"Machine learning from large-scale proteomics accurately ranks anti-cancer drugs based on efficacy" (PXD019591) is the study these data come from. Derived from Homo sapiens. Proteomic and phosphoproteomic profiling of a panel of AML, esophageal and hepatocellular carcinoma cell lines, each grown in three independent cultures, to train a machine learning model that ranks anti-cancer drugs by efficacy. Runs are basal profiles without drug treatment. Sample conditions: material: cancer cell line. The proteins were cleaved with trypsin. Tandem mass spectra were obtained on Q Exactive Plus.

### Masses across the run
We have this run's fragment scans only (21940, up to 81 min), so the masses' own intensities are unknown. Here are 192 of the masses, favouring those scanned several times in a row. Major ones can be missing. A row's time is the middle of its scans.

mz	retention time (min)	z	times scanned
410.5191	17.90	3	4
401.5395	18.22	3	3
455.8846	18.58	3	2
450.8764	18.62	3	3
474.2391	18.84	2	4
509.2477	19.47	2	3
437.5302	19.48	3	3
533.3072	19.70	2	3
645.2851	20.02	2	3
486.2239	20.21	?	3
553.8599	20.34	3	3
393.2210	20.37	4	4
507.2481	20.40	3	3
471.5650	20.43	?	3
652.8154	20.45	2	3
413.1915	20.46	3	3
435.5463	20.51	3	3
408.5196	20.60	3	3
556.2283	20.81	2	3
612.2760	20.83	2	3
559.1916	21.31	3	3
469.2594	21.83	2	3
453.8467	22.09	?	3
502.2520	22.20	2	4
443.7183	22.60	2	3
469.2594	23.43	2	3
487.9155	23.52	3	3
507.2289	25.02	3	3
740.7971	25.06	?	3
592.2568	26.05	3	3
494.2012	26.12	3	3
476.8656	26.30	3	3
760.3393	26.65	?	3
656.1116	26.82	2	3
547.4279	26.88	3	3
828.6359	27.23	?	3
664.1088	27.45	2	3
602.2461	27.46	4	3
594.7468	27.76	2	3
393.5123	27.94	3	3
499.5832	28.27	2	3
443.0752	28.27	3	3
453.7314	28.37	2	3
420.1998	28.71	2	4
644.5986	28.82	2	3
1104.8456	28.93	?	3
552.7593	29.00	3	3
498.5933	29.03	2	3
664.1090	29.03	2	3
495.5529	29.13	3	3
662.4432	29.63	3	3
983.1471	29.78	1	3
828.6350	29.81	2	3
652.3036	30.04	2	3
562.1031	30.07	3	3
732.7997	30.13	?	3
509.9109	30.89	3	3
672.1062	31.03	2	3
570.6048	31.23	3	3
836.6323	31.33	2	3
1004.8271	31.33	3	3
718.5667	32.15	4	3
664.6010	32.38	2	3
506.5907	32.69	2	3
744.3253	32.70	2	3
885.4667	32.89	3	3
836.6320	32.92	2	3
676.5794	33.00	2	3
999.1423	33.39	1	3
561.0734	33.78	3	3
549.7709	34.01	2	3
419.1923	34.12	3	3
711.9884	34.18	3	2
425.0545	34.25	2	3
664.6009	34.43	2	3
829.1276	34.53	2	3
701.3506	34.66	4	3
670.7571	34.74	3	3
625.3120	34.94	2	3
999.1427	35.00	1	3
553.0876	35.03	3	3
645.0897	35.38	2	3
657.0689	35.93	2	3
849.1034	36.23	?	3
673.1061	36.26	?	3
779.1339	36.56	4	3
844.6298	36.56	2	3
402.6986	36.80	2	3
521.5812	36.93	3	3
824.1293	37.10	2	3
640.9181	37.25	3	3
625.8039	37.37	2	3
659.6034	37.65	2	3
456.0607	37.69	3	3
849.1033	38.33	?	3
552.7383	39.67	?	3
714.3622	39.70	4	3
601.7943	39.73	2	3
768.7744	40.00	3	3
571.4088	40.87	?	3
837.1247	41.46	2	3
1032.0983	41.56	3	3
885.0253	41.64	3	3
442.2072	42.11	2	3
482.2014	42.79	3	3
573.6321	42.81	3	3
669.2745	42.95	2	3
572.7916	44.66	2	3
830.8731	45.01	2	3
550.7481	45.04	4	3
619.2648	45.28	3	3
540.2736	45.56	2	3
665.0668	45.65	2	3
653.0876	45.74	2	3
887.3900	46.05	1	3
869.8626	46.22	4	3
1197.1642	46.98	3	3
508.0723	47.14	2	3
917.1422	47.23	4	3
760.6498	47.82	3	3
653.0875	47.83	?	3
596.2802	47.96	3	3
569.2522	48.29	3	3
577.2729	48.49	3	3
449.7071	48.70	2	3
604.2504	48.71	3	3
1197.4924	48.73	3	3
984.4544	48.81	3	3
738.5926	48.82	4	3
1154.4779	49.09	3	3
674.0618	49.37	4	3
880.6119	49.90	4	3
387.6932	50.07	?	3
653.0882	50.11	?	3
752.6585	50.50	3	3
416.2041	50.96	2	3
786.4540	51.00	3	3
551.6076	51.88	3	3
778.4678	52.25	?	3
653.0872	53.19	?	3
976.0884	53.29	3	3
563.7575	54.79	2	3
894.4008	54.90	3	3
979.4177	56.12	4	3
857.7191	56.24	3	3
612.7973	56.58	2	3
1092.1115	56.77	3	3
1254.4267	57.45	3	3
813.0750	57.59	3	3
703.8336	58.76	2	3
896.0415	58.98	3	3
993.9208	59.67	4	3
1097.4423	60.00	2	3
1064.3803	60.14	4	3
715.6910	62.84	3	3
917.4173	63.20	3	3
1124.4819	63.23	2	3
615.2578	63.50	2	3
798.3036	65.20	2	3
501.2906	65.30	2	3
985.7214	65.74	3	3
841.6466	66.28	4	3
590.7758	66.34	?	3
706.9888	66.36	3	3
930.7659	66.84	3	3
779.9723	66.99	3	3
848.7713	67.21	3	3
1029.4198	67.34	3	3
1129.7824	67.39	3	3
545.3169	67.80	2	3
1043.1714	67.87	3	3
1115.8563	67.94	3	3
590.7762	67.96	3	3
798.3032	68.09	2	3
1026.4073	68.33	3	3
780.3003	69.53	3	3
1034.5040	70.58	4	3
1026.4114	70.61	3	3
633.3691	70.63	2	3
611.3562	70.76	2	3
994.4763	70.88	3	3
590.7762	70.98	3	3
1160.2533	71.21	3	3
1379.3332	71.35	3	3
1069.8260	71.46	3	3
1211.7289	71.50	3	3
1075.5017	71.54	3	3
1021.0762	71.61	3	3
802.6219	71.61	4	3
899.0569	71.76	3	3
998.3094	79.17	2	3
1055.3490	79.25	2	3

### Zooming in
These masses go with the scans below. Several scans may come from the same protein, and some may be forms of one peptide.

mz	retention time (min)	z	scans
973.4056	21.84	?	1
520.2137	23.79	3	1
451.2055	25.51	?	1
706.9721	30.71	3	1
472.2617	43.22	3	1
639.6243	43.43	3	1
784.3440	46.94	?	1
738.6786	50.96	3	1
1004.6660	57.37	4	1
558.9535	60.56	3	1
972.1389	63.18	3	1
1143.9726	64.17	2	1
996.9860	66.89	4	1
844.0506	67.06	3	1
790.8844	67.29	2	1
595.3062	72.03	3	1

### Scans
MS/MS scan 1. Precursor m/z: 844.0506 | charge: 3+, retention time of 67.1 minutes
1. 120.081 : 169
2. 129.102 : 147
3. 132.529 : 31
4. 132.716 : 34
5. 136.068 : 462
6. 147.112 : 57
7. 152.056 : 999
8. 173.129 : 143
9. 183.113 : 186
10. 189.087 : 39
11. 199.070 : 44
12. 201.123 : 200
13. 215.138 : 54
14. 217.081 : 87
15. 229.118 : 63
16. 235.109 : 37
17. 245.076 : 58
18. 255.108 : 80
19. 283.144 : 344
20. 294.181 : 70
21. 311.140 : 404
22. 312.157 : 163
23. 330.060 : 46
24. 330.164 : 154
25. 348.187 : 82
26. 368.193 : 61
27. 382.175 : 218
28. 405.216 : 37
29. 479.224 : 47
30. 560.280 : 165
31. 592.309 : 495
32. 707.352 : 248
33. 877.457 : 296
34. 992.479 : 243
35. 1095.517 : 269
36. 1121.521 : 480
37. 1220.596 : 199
Marked peaks: y1 = 147.112, y2 = 294.181, y4 = 560.280, y5 = 707.352, y7 = 877.457, y8 = 992.479, y9 = 1121.521, y10 = 1220.596, b2 = 201.123, b3 = 330.164, y1-H2O = 129.102, y3-H2O = 405.216, b2-H2O = 183.113, b3-H2O = 312.157, a2 = 173.129, int SE-CO = 189.087, int SE-H2O = 199.070, int SE = 217.081, int VE = 229.118, int DE = 245.076, imm. F = 120.081
Rank 1: ISELGSQLS[Phospho]DEAVEDGLFHEFK, probability 45%; alternatively ISELGS[Phospho]QLSDEAVEDGLFHEFK, probability 40%
The doubt is over which residue is modified.

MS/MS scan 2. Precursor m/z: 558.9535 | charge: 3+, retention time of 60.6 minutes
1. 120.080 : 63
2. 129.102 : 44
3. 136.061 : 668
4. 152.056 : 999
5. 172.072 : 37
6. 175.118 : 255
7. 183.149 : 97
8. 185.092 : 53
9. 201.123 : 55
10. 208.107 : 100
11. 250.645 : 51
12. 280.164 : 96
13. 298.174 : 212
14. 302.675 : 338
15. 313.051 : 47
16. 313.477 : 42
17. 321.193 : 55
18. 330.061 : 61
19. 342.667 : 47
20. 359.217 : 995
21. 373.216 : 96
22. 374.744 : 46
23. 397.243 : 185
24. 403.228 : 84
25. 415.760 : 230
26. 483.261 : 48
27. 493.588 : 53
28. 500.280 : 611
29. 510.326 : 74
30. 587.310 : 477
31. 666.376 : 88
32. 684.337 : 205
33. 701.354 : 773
Marked peaks: y1 = 175.118, y3 = 403.228, y4 = 500.280, y4++ = 250.645, y5 = 587.310, y6 = 701.354, b3 = 298.174, b5 = 510.326, y6-NH3++ = 342.667, b3-H2O = 280.164, b7-H3PO4 = 666.376, a2 = 183.149, int PS = 185.092, int SI = 201.123, int PSIV = 397.243
Rank 1: IPSIVSS[Phospho]PLNSPLDR, probability 65%; alternatively IPSIVS[Phospho]SPLNSPLDR, probability 35%
The doubt is over which residue is modified.

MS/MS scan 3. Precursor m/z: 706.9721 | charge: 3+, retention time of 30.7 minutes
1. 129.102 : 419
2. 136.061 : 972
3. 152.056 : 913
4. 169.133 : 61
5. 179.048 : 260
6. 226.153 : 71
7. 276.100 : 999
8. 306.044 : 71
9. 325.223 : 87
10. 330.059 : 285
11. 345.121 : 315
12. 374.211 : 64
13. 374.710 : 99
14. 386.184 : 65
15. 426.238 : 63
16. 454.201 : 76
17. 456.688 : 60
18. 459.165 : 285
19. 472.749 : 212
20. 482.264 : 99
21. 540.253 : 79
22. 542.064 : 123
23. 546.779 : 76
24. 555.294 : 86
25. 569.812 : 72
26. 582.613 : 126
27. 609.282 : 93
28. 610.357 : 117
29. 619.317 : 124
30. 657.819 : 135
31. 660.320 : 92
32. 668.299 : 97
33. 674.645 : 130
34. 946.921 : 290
Marked peaks: y1 = 179.048, y2 = 276.100, b2 = 226.153, b3 = 325.223, b6 = 610.357, b7++ = 374.211, b10++ = 555.294, y3-H3PO4 = 345.121, y4-H3PO4 = 459.165, y9-H3PO4++ = 456.688, y18-H3PO4++ = 946.921, b9-H2O++ = 472.749, b10-NH3++ = 546.779, int PVGEV = 482.264, int PVGEVH = 619.317
Rank 1: KPVGEVHSQFSTGHANS[Phospho]PC[Carbamidomethyl], probability 90%

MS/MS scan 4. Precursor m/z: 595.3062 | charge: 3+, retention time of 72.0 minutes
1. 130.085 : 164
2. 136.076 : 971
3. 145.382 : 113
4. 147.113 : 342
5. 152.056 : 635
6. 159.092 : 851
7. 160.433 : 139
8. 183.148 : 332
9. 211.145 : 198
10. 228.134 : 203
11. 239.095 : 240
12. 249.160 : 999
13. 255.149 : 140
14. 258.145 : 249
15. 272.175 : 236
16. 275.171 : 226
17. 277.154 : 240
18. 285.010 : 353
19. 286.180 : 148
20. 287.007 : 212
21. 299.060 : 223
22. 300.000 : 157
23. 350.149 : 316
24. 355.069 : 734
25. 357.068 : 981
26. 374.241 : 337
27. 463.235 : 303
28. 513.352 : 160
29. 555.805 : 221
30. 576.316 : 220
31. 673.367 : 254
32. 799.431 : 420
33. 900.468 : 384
Marked peaks: y1 = 147.113, y2 = 275.171, y3 = 374.241, b2 = 277.154, b3 = 463.235, b4 = 576.316, b5 = 673.367, y1-NH3 = 130.085, y2-NH3 = 258.145, y7-H3PO4 = 799.431, y8-H3PO4 = 900.468, y10-H3PO4++ = 555.805, a2 = 249.160, int LP-CO = 183.148, int LP = 211.145, int VQ = 228.134, int YW = 350.149, imm. Y = 136.076, imm. W = 159.092
Rank 1: IYWLPLTDS[Phospho]QIVQK, probability 98%

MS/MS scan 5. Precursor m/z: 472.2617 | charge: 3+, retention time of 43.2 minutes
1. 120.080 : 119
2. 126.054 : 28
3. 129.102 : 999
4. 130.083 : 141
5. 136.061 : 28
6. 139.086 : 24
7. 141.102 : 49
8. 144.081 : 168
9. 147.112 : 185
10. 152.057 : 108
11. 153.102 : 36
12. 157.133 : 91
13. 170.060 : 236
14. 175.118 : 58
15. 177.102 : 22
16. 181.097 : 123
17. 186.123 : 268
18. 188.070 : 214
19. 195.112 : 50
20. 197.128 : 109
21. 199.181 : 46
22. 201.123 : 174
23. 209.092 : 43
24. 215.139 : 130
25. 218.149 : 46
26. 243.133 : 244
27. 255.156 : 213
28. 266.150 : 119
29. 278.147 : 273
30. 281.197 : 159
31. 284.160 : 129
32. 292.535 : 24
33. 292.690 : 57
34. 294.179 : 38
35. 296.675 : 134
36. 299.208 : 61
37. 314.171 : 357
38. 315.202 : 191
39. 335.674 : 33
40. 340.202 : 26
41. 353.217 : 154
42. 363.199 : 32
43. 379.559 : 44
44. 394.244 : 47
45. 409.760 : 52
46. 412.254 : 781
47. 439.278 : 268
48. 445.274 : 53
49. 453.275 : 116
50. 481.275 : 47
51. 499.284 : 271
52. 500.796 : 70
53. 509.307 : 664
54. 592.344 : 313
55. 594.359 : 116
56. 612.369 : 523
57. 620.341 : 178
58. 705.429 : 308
Marked peaks: y1 = 147.112, y2 = 218.149, y3 = 315.202, y4 = 412.254, y5 = 509.307, y5++ = 255.156, b2 = 186.123, b3 = 299.208, b5 = 499.284, b6 = 612.369, y1-H2O = 129.102, y2-NH3 = 201.123, y4-H2O = 394.244, y6-H3PO4 = 592.344, y6-H3PO4++ = 296.675, y7-H3PO4 = 705.429, y7-H3PO4++ = 353.217, y8-H3PO4++ = 409.760, y9-H3PO4++ = 445.274, b3-H2O = 281.197, b3-H2O++ = 141.102, b5-H2O = 481.275, b6-H2O = 594.359, b9-H3PO4++ = 453.275, int PP = 195.112, int LE-CO = 215.139, int LE = 243.133, int PPA = 266.150, int LEA = 314.171, int PPPA = 363.199
Rank 1: GKLEAIIT[Phospho]PPPAK, probability 99%

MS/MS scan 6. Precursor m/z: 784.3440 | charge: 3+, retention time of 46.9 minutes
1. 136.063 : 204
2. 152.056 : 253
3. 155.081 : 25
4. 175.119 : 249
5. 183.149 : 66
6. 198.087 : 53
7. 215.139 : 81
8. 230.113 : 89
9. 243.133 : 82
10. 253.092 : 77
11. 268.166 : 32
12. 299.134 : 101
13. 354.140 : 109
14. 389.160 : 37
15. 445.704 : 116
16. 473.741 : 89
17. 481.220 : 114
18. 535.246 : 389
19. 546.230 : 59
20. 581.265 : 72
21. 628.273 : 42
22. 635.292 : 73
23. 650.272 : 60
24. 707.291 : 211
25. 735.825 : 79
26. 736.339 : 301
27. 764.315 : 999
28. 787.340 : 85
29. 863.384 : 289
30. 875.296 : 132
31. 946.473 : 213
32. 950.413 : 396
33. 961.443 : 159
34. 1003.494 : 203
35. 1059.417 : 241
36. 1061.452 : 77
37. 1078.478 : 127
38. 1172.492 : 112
Marked peaks: y1 = 175.119, y5 = 535.246, y6 = 650.272, y7 = 707.291, y8 = 764.315, y9 = 863.384, y10 = 950.413, y11 = 1078.478, b2 = 253.092, b3 = 354.140, b7 = 875.296, b9 = 1059.417, b10 = 1172.492, y11-NH3 = 1061.452, y12-H2O++ = 581.265, b7-H3PO4++ = 389.160, b8-H3PO4++ = 445.704, b9-H3PO4 = 961.443, b9-H3PO4++ = 481.220, b11-H2O++ = 628.273, int LT = 215.139, int TQ = 230.113, int EL = 243.133
Rank 1: DHTPS[Phospho]QELALTQSVGGDSSADR, probability 90%; alternatively DHT[Phospho]PSQELALTQSVGGDSSADR, probability 10%
The doubt is over which residue is modified.

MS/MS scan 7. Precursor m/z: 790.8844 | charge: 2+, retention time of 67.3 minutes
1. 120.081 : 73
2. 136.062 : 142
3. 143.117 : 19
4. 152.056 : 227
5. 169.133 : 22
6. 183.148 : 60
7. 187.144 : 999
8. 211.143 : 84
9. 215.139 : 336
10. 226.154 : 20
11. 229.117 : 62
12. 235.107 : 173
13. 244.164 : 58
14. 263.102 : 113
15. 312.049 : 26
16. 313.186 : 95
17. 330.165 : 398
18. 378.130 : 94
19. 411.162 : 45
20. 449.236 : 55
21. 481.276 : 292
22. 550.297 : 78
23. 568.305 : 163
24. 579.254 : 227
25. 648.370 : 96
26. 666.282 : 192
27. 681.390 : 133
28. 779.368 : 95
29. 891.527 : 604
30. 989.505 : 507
Marked peaks: y2 = 244.164, y3 = 411.162, y5 = 579.254, y6 = 666.282, y7 = 779.368, y9 = 989.505, b2 = 215.139, b3 = 330.165, y2-H2O = 226.154, y3-H3PO4 = 313.186, y5-H3PO4 = 481.276, y6-H3PO4 = 568.305, y7-H3PO4 = 681.390, y9-H3PO4 = 891.527, a2 = 187.144, int PL-CO = 183.148, int PL = 211.143, int LD = 229.117, int DF-CO = 235.107, int DF = 263.102, int DFD = 378.130, imm. F = 120.081
Rank 1: TLDFDPLLSPAS[Phospho]PK, probability 99%

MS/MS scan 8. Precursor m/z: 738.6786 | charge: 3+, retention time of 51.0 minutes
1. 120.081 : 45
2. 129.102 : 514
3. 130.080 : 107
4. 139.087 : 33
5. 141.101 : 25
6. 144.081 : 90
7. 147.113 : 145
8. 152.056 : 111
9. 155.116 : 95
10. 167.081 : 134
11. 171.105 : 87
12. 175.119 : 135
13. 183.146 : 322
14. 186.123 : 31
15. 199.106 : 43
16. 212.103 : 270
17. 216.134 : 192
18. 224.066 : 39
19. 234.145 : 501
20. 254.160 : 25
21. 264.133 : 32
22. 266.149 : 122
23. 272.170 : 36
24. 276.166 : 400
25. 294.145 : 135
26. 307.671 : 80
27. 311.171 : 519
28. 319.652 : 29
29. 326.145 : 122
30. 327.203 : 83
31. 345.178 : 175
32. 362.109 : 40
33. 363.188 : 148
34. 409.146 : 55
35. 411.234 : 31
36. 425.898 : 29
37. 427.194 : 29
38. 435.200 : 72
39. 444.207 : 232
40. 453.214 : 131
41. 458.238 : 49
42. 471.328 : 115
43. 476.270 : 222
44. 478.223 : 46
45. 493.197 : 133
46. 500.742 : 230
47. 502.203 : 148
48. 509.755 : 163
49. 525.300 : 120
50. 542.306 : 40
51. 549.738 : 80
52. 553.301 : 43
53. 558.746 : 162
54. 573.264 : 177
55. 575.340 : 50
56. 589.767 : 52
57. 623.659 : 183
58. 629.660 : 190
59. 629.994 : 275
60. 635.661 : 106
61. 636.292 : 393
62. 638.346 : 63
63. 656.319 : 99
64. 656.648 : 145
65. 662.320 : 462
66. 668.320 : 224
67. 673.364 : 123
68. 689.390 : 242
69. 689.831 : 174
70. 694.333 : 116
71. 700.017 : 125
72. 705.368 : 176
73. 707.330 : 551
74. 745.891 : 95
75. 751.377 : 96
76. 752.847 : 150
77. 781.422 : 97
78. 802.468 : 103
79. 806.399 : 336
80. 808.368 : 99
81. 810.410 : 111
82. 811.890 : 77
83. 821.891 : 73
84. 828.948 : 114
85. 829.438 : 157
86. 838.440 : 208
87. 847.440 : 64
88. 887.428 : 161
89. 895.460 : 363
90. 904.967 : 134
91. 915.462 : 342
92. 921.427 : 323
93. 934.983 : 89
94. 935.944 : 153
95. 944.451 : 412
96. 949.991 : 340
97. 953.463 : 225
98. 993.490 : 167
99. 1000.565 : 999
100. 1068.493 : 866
Marked peaks: y1 = 147.113, y2 = 234.145, y3 = 363.188, y4 = 476.270, y5 = 575.340, y7 = 802.468, y9 = 1000.565, y1-H2O = 129.102, y2-H2O = 216.134, y3-H2O = 345.178, y10-H3PO4++ = 542.306, y17-H3PO4++ = 953.463, b10-H3PO4++ = 558.746
Rank 1: LPNNS[Phospho]SRPST[Phospho]PTINVLESK, probability 45%; alternatively LPNNSS[Phospho]RPST[Phospho]PTINVLESK, probability 30%; alternatively LPNNSSRPS[Phospho]T[Phospho]PTINVLESK, probability 15%; alternatively LPNNS[Phospho]SRPS[Phospho]TPTINVLESK, probability 5%
The doubt is over which residue is modified.

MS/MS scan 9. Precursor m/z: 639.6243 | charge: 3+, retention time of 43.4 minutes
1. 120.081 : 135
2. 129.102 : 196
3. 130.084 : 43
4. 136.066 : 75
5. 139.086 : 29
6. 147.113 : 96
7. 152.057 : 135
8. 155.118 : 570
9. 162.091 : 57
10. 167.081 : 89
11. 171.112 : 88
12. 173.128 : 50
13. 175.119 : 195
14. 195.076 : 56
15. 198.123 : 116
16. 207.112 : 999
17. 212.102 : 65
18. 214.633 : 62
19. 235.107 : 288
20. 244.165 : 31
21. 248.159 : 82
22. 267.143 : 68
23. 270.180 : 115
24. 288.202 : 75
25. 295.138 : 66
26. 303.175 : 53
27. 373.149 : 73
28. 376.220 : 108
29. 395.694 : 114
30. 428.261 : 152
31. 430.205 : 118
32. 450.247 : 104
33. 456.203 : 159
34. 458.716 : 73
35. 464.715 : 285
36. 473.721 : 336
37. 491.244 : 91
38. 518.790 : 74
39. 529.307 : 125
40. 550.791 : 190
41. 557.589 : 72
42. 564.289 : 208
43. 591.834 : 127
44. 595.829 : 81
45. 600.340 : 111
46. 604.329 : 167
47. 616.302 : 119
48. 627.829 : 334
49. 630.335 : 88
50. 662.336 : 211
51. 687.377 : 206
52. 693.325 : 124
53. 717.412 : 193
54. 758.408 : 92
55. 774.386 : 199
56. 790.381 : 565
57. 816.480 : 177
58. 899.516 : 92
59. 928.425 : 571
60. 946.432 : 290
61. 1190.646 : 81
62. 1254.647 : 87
Marked peaks: y1 = 147.113, y2 = 248.159, y3 = 376.220, y4 = 491.244, y5 = 604.329, y6 = 717.412, y7 = 816.480, y9++ = 550.791, y11 = 1254.647, y11++ = 627.829, y1-H2O = 129.102, y1-NH3 = 130.084, y8-CH4SO = 899.516, y9-CH4SO++ = 518.790, y11-CH4SO = 1190.646, y11-CH4SO++ = 595.829, y12-H3PO4++ = 662.336
Rank 1: IS[Phospho]SKS[Phospho]PGHM[Oxidation]VILDQTK, probability 55%; alternatively ISS[Phospho]KS[Phospho]PGHM[Oxidation]VILDQTK, probability 45%
The doubt is over which residue is modified.

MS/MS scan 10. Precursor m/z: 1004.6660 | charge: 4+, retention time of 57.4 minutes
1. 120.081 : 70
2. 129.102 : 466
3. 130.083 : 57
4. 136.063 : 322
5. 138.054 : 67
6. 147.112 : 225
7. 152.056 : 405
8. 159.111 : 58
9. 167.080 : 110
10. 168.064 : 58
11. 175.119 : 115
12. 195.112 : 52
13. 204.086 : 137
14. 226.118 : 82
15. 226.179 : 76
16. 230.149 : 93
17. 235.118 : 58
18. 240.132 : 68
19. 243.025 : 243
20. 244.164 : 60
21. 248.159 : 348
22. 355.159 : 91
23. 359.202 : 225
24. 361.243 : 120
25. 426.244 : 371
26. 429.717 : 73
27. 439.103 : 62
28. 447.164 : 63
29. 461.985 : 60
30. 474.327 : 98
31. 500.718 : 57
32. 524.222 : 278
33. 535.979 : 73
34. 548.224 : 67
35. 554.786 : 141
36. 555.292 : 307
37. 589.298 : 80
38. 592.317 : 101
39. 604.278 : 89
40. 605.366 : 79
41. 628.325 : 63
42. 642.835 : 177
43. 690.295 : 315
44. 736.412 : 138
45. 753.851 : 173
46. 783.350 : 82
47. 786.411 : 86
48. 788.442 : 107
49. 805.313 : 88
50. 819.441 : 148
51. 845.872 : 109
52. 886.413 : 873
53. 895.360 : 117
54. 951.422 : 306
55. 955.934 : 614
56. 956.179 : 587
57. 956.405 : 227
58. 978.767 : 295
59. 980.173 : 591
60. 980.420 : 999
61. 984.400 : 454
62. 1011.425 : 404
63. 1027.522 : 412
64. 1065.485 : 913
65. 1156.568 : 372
Marked peaks: y1 = 147.112, y2 = 248.159, y3 = 361.243, y4 = 474.327, y5 = 605.366, y6 = 736.412, y8 = 1027.522, y9 = 1156.568, y10++ = 642.835, y17++ = 1065.485, y24+++ = 1011.425, b4 = 524.222, b8 = 984.400, y1-H2O = 129.102, y2-H2O = 230.149, b4-H3PO4 = 426.244, b6-H3PO4 = 690.295, b8-H3PO4 = 886.413, prec-H3PO4++++ = 980.173, int PQ = 226.118, int PQE = 355.159, prec-H3PO4++++ iso1 = 980.420
Rank 1: VTRS[Phospho]PS[Phospho]PVPQEEHS[Phospho]DPEMTEEEKEYQMMLLTK, probability 75%; alternatively VT[Phospho]RSPS[Phospho]PVPQEEHS[Phospho]DPEMTEEEKEYQMMLLTK, probability 10%
The doubt is over which residue is modified.

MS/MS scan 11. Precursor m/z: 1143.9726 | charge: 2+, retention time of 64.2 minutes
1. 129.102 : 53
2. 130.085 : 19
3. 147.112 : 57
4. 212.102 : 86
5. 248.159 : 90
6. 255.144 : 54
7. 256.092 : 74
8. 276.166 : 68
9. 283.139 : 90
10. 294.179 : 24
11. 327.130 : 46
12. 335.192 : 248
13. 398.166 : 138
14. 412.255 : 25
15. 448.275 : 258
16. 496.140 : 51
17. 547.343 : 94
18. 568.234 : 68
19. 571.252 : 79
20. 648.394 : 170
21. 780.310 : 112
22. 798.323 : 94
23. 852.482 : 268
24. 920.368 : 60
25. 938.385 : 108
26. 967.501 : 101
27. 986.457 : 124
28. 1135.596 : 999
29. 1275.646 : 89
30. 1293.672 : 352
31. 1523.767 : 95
Marked peaks: y1 = 147.112, y2 = 248.159, y3 = 335.192, y4 = 448.275, y5 = 547.343, y6 = 648.394, y8 = 852.482, y9 = 967.501, y11 = 1135.596, y13 = 1293.672, y15 = 1523.767, b5 = 496.140, y1-H2O = 129.102, y1-NH3 = 130.085, y13-H2O = 1275.646, b3-H3PO4 = 212.102, b4-H3PO4 = 283.139, b5-H3PO4 = 398.166
Rank 1: AAS[Phospho]ADS[Phospho]TTEGTPADGFTVLSTK, probability 55%; alternatively AAS[Phospho]ADST[Phospho]TEGTPADGFTVLSTK, probability 35%
The doubt is over which residue is modified.

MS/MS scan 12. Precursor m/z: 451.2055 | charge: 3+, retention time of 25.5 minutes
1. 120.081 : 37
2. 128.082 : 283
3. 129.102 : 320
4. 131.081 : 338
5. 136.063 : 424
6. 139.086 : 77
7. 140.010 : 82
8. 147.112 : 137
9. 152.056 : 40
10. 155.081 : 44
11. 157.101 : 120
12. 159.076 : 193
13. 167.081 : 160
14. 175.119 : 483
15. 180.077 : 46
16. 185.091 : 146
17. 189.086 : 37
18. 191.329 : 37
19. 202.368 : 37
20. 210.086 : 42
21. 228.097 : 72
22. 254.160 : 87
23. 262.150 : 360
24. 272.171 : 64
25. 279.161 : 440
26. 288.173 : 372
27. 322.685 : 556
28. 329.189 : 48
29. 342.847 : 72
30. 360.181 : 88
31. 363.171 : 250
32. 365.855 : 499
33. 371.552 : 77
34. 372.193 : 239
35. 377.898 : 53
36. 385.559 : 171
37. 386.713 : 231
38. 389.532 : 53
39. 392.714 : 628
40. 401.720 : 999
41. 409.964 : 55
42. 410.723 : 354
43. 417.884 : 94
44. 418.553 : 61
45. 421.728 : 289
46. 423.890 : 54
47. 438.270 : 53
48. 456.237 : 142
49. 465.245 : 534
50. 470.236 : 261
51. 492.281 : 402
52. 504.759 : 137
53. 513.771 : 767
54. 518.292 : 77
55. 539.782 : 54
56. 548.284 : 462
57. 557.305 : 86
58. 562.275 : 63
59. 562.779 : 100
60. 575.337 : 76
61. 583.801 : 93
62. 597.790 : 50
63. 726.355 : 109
Marked peaks: y1 = 175.119, y2 = 272.171, y4++ = 279.161, y6++ = 372.193, y7++ = 421.728, y8++ = 465.245, y9++ = 513.771, y9+++ = 342.847, b2 = 159.076, y2-H2O = 254.160, y6-NH3 = 726.355, y8-H2O++ = 456.237, y9-H2O++ = 504.759, y10-H3PO4++ = 548.284, y11-H3PO4++ = 583.801, b3-H3PO4 = 228.097, a2 = 131.081
Rank 1: SAS[Phospho]PSVGEERPR, probability 98%

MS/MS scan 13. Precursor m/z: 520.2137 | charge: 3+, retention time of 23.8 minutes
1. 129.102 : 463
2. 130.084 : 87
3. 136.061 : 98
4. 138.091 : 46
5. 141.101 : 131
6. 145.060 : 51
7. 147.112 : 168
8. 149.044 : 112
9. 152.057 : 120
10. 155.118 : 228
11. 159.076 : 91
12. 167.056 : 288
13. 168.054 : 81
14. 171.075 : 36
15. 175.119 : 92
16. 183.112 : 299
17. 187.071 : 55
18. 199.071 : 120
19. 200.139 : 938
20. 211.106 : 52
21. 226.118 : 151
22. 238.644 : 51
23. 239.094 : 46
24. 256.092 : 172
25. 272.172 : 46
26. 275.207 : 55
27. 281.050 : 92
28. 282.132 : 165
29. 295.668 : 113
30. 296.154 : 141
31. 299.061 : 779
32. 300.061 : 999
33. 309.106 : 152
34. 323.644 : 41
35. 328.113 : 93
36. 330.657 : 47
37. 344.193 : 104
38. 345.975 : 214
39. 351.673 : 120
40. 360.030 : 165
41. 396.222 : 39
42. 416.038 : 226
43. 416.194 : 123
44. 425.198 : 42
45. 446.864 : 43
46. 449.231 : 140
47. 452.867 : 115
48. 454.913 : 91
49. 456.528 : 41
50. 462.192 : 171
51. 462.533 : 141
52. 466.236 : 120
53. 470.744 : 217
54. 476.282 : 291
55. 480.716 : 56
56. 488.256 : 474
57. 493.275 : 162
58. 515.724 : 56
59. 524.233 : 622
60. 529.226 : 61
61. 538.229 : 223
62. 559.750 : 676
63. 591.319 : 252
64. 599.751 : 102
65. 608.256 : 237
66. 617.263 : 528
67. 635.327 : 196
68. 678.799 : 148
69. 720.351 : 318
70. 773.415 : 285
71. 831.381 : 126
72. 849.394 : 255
Marked peaks: y1 = 147.112, y2 = 275.207, y4 = 476.282, y4++ = 238.644, y5++ = 296.154, y6 = 720.351, y7 = 849.394, y7++ = 425.198, y1-H2O = 129.102, y1-NH3 = 130.084, y6-H2O++ = 351.673, y7-H2O = 831.381, y7-H2O++ = 416.194, y8-H2O++ = 480.716, y9-H3PO4++ = 524.233, y10-H3PO4++ = 559.750, y11-H3PO4++ = 617.263, b2-NH3 = 211.106, a2 = 200.139
Rank 1: NLDAS[Phospho]EEEDSNKK, probability 99%

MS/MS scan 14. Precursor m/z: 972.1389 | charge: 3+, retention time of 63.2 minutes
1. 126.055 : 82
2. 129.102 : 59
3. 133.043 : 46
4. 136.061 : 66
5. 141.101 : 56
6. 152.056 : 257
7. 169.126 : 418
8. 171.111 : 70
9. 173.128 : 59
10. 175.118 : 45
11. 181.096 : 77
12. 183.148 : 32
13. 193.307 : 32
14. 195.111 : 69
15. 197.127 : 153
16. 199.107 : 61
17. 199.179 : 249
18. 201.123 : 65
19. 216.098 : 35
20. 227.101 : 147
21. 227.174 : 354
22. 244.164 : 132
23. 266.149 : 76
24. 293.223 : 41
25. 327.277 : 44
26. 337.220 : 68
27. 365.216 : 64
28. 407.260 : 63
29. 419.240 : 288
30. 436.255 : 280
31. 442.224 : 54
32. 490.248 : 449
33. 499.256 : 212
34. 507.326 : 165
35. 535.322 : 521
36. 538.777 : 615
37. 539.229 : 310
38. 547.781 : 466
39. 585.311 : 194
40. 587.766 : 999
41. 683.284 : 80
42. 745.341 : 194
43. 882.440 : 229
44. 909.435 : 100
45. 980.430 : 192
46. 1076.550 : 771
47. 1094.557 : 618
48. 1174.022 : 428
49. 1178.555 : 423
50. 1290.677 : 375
Marked peaks: y1 = 175.118, y3 = 419.240, y5 = 683.284, y8 = 980.430, y9++ = 539.229, y10++ = 587.766, b2 = 197.127, b4 = 407.260, b5 = 535.322, b11 = 1178.555, y5-H3PO4 = 585.311, y8-H3PO4 = 882.440, y9-H3PO4++ = 490.248, y10-H3PO4 = 1076.550, y10-H3PO4++ = 538.777, a5 = 507.326, int PT-CO = 171.111, int PT-H2O = 181.096, int PP = 195.111, int PT = 199.107, int PE = 227.101, int PAP = 266.149, int PAPV = 365.216, int PPLQ = 436.255, imm. C(cam) = 133.043
Rank 1: VPPLQPMGPTC[Carbamidomethyl]PTPAPVPPPEAPS[Phospho]PFR, probability 90%

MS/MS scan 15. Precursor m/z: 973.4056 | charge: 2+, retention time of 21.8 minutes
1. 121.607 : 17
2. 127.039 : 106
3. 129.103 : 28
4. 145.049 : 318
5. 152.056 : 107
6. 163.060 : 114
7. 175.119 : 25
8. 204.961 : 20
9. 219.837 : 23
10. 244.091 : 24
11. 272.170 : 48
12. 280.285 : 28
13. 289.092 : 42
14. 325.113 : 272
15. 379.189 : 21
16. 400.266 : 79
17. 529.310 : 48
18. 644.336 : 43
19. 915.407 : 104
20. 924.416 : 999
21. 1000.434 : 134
Marked peaks: y1 = 175.119, y2 = 272.170, y3 = 400.266, y4 = 529.310, y5 = 644.336, y9-H3PO4 = 1000.434, b3-H2O = 244.091, prec-H3PO4++ = 924.416
Rank 1: SSSISEEKGDS[Phospho]DDEKPR, probability 75%; alternatively SSS[Phospho]ISEEKGDSDDEKPR, probability 5%
The doubt is over which residue is modified.

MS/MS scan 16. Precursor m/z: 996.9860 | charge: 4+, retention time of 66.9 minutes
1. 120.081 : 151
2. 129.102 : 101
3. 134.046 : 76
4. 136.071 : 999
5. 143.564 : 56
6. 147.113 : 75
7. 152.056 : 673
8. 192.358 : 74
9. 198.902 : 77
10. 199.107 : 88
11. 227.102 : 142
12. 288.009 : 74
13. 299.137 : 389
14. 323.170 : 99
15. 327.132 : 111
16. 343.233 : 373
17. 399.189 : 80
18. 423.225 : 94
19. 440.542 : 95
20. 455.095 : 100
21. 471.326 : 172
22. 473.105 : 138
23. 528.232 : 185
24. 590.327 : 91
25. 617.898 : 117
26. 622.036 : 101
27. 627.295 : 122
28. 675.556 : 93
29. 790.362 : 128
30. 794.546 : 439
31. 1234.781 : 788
Marked peaks: y1 = 147.113, y3 = 343.233, y4 = 471.326, y7 = 794.546, y11 = 1234.781, y11++ = 617.898, b2 = 327.132, y1-H2O = 129.102, a2 = 299.137
Rank 1: YYPT[Phospho]AEEVYGPEVETIVQEEDTQPLTEPIIKPVK, probability 15%; alternatively YYPTAEEVY[Phospho]GPEVETIVQEEDTQPLTEPIIKPVK, probability 15%; alternatively YYPTAEEVYGPEVET[Phospho]IVQEEDTQPLTEPIIKPVK, probability 15%; alternatively YYPTAEEVYGPEVETIVQEEDT[Phospho]QPLTEPIIKPVK, probability 10%
The doubt is over which residue is modified.

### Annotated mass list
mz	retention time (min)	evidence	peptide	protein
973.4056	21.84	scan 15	SSSISEEKGDS[Phospho]DDEKPR (uncertain)	ACIN1, if the peptide is right
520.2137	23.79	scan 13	NLDAS[Phospho]EEEDSNKK	ZRANB2 (or a close relative)
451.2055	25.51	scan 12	SAS[Phospho]PSVGEERPR	PHRF1
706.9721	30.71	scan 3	KPVGEVHSQFSTGHANS[Phospho]PC[Carbamidomethyl]	MKI67
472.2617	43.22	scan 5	GKLEAIIT[Phospho]PPPAK	MACROH2A1
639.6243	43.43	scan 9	IS[Phospho]SKS[Phospho]PGHM[Oxidation]VILDQTK (site uncertain)	SLTM
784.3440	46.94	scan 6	DHTPS[Phospho]QELALTQSVGGDSSADR (site uncertain)	METTL3
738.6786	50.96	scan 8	LPNNS[Phospho]SRPST[Phospho]PTINVLESK (site uncertain)	EZH2
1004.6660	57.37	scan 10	VTRS[Phospho]PS[Phospho]PVPQEEHS[Phospho]DPEMTEEEKEYQMMLLTK (site uncertain)	PNISR
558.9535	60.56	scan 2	IPSIVSS[Phospho]PLNSPLDR (site uncertain)	NUP153
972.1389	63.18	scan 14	VPPLQPMGPTC[Carbamidomethyl]PTPAPVPPPEAPS[Phospho]PFR	PELP1
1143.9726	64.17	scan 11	AAS[Phospho]ADS[Phospho]TTEGTPADGFTVLSTK (site uncertain)	MACROH2A1
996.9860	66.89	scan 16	YYPT[Phospho]AEEVYGPEVETIVQEEDTQPLTEPIIKPVK (only a guess)	EFTUD2, if the peptide is right
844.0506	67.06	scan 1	ISELGSQLS[Phospho]DEAVEDGLFHEFK (site uncertain)	RBM15
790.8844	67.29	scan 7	TLDFDPLLSPAS[Phospho]PK	AKIRIN2
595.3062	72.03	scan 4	IYWLPLTDS[Phospho]QIVQK	ACIN1

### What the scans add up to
- Scans 5 and 11: 2 peptides of Core histone macro-H2A.1 (MACROH2A1, O75367). These scans cover residues 122-134 and 168-189 of its 369 residues.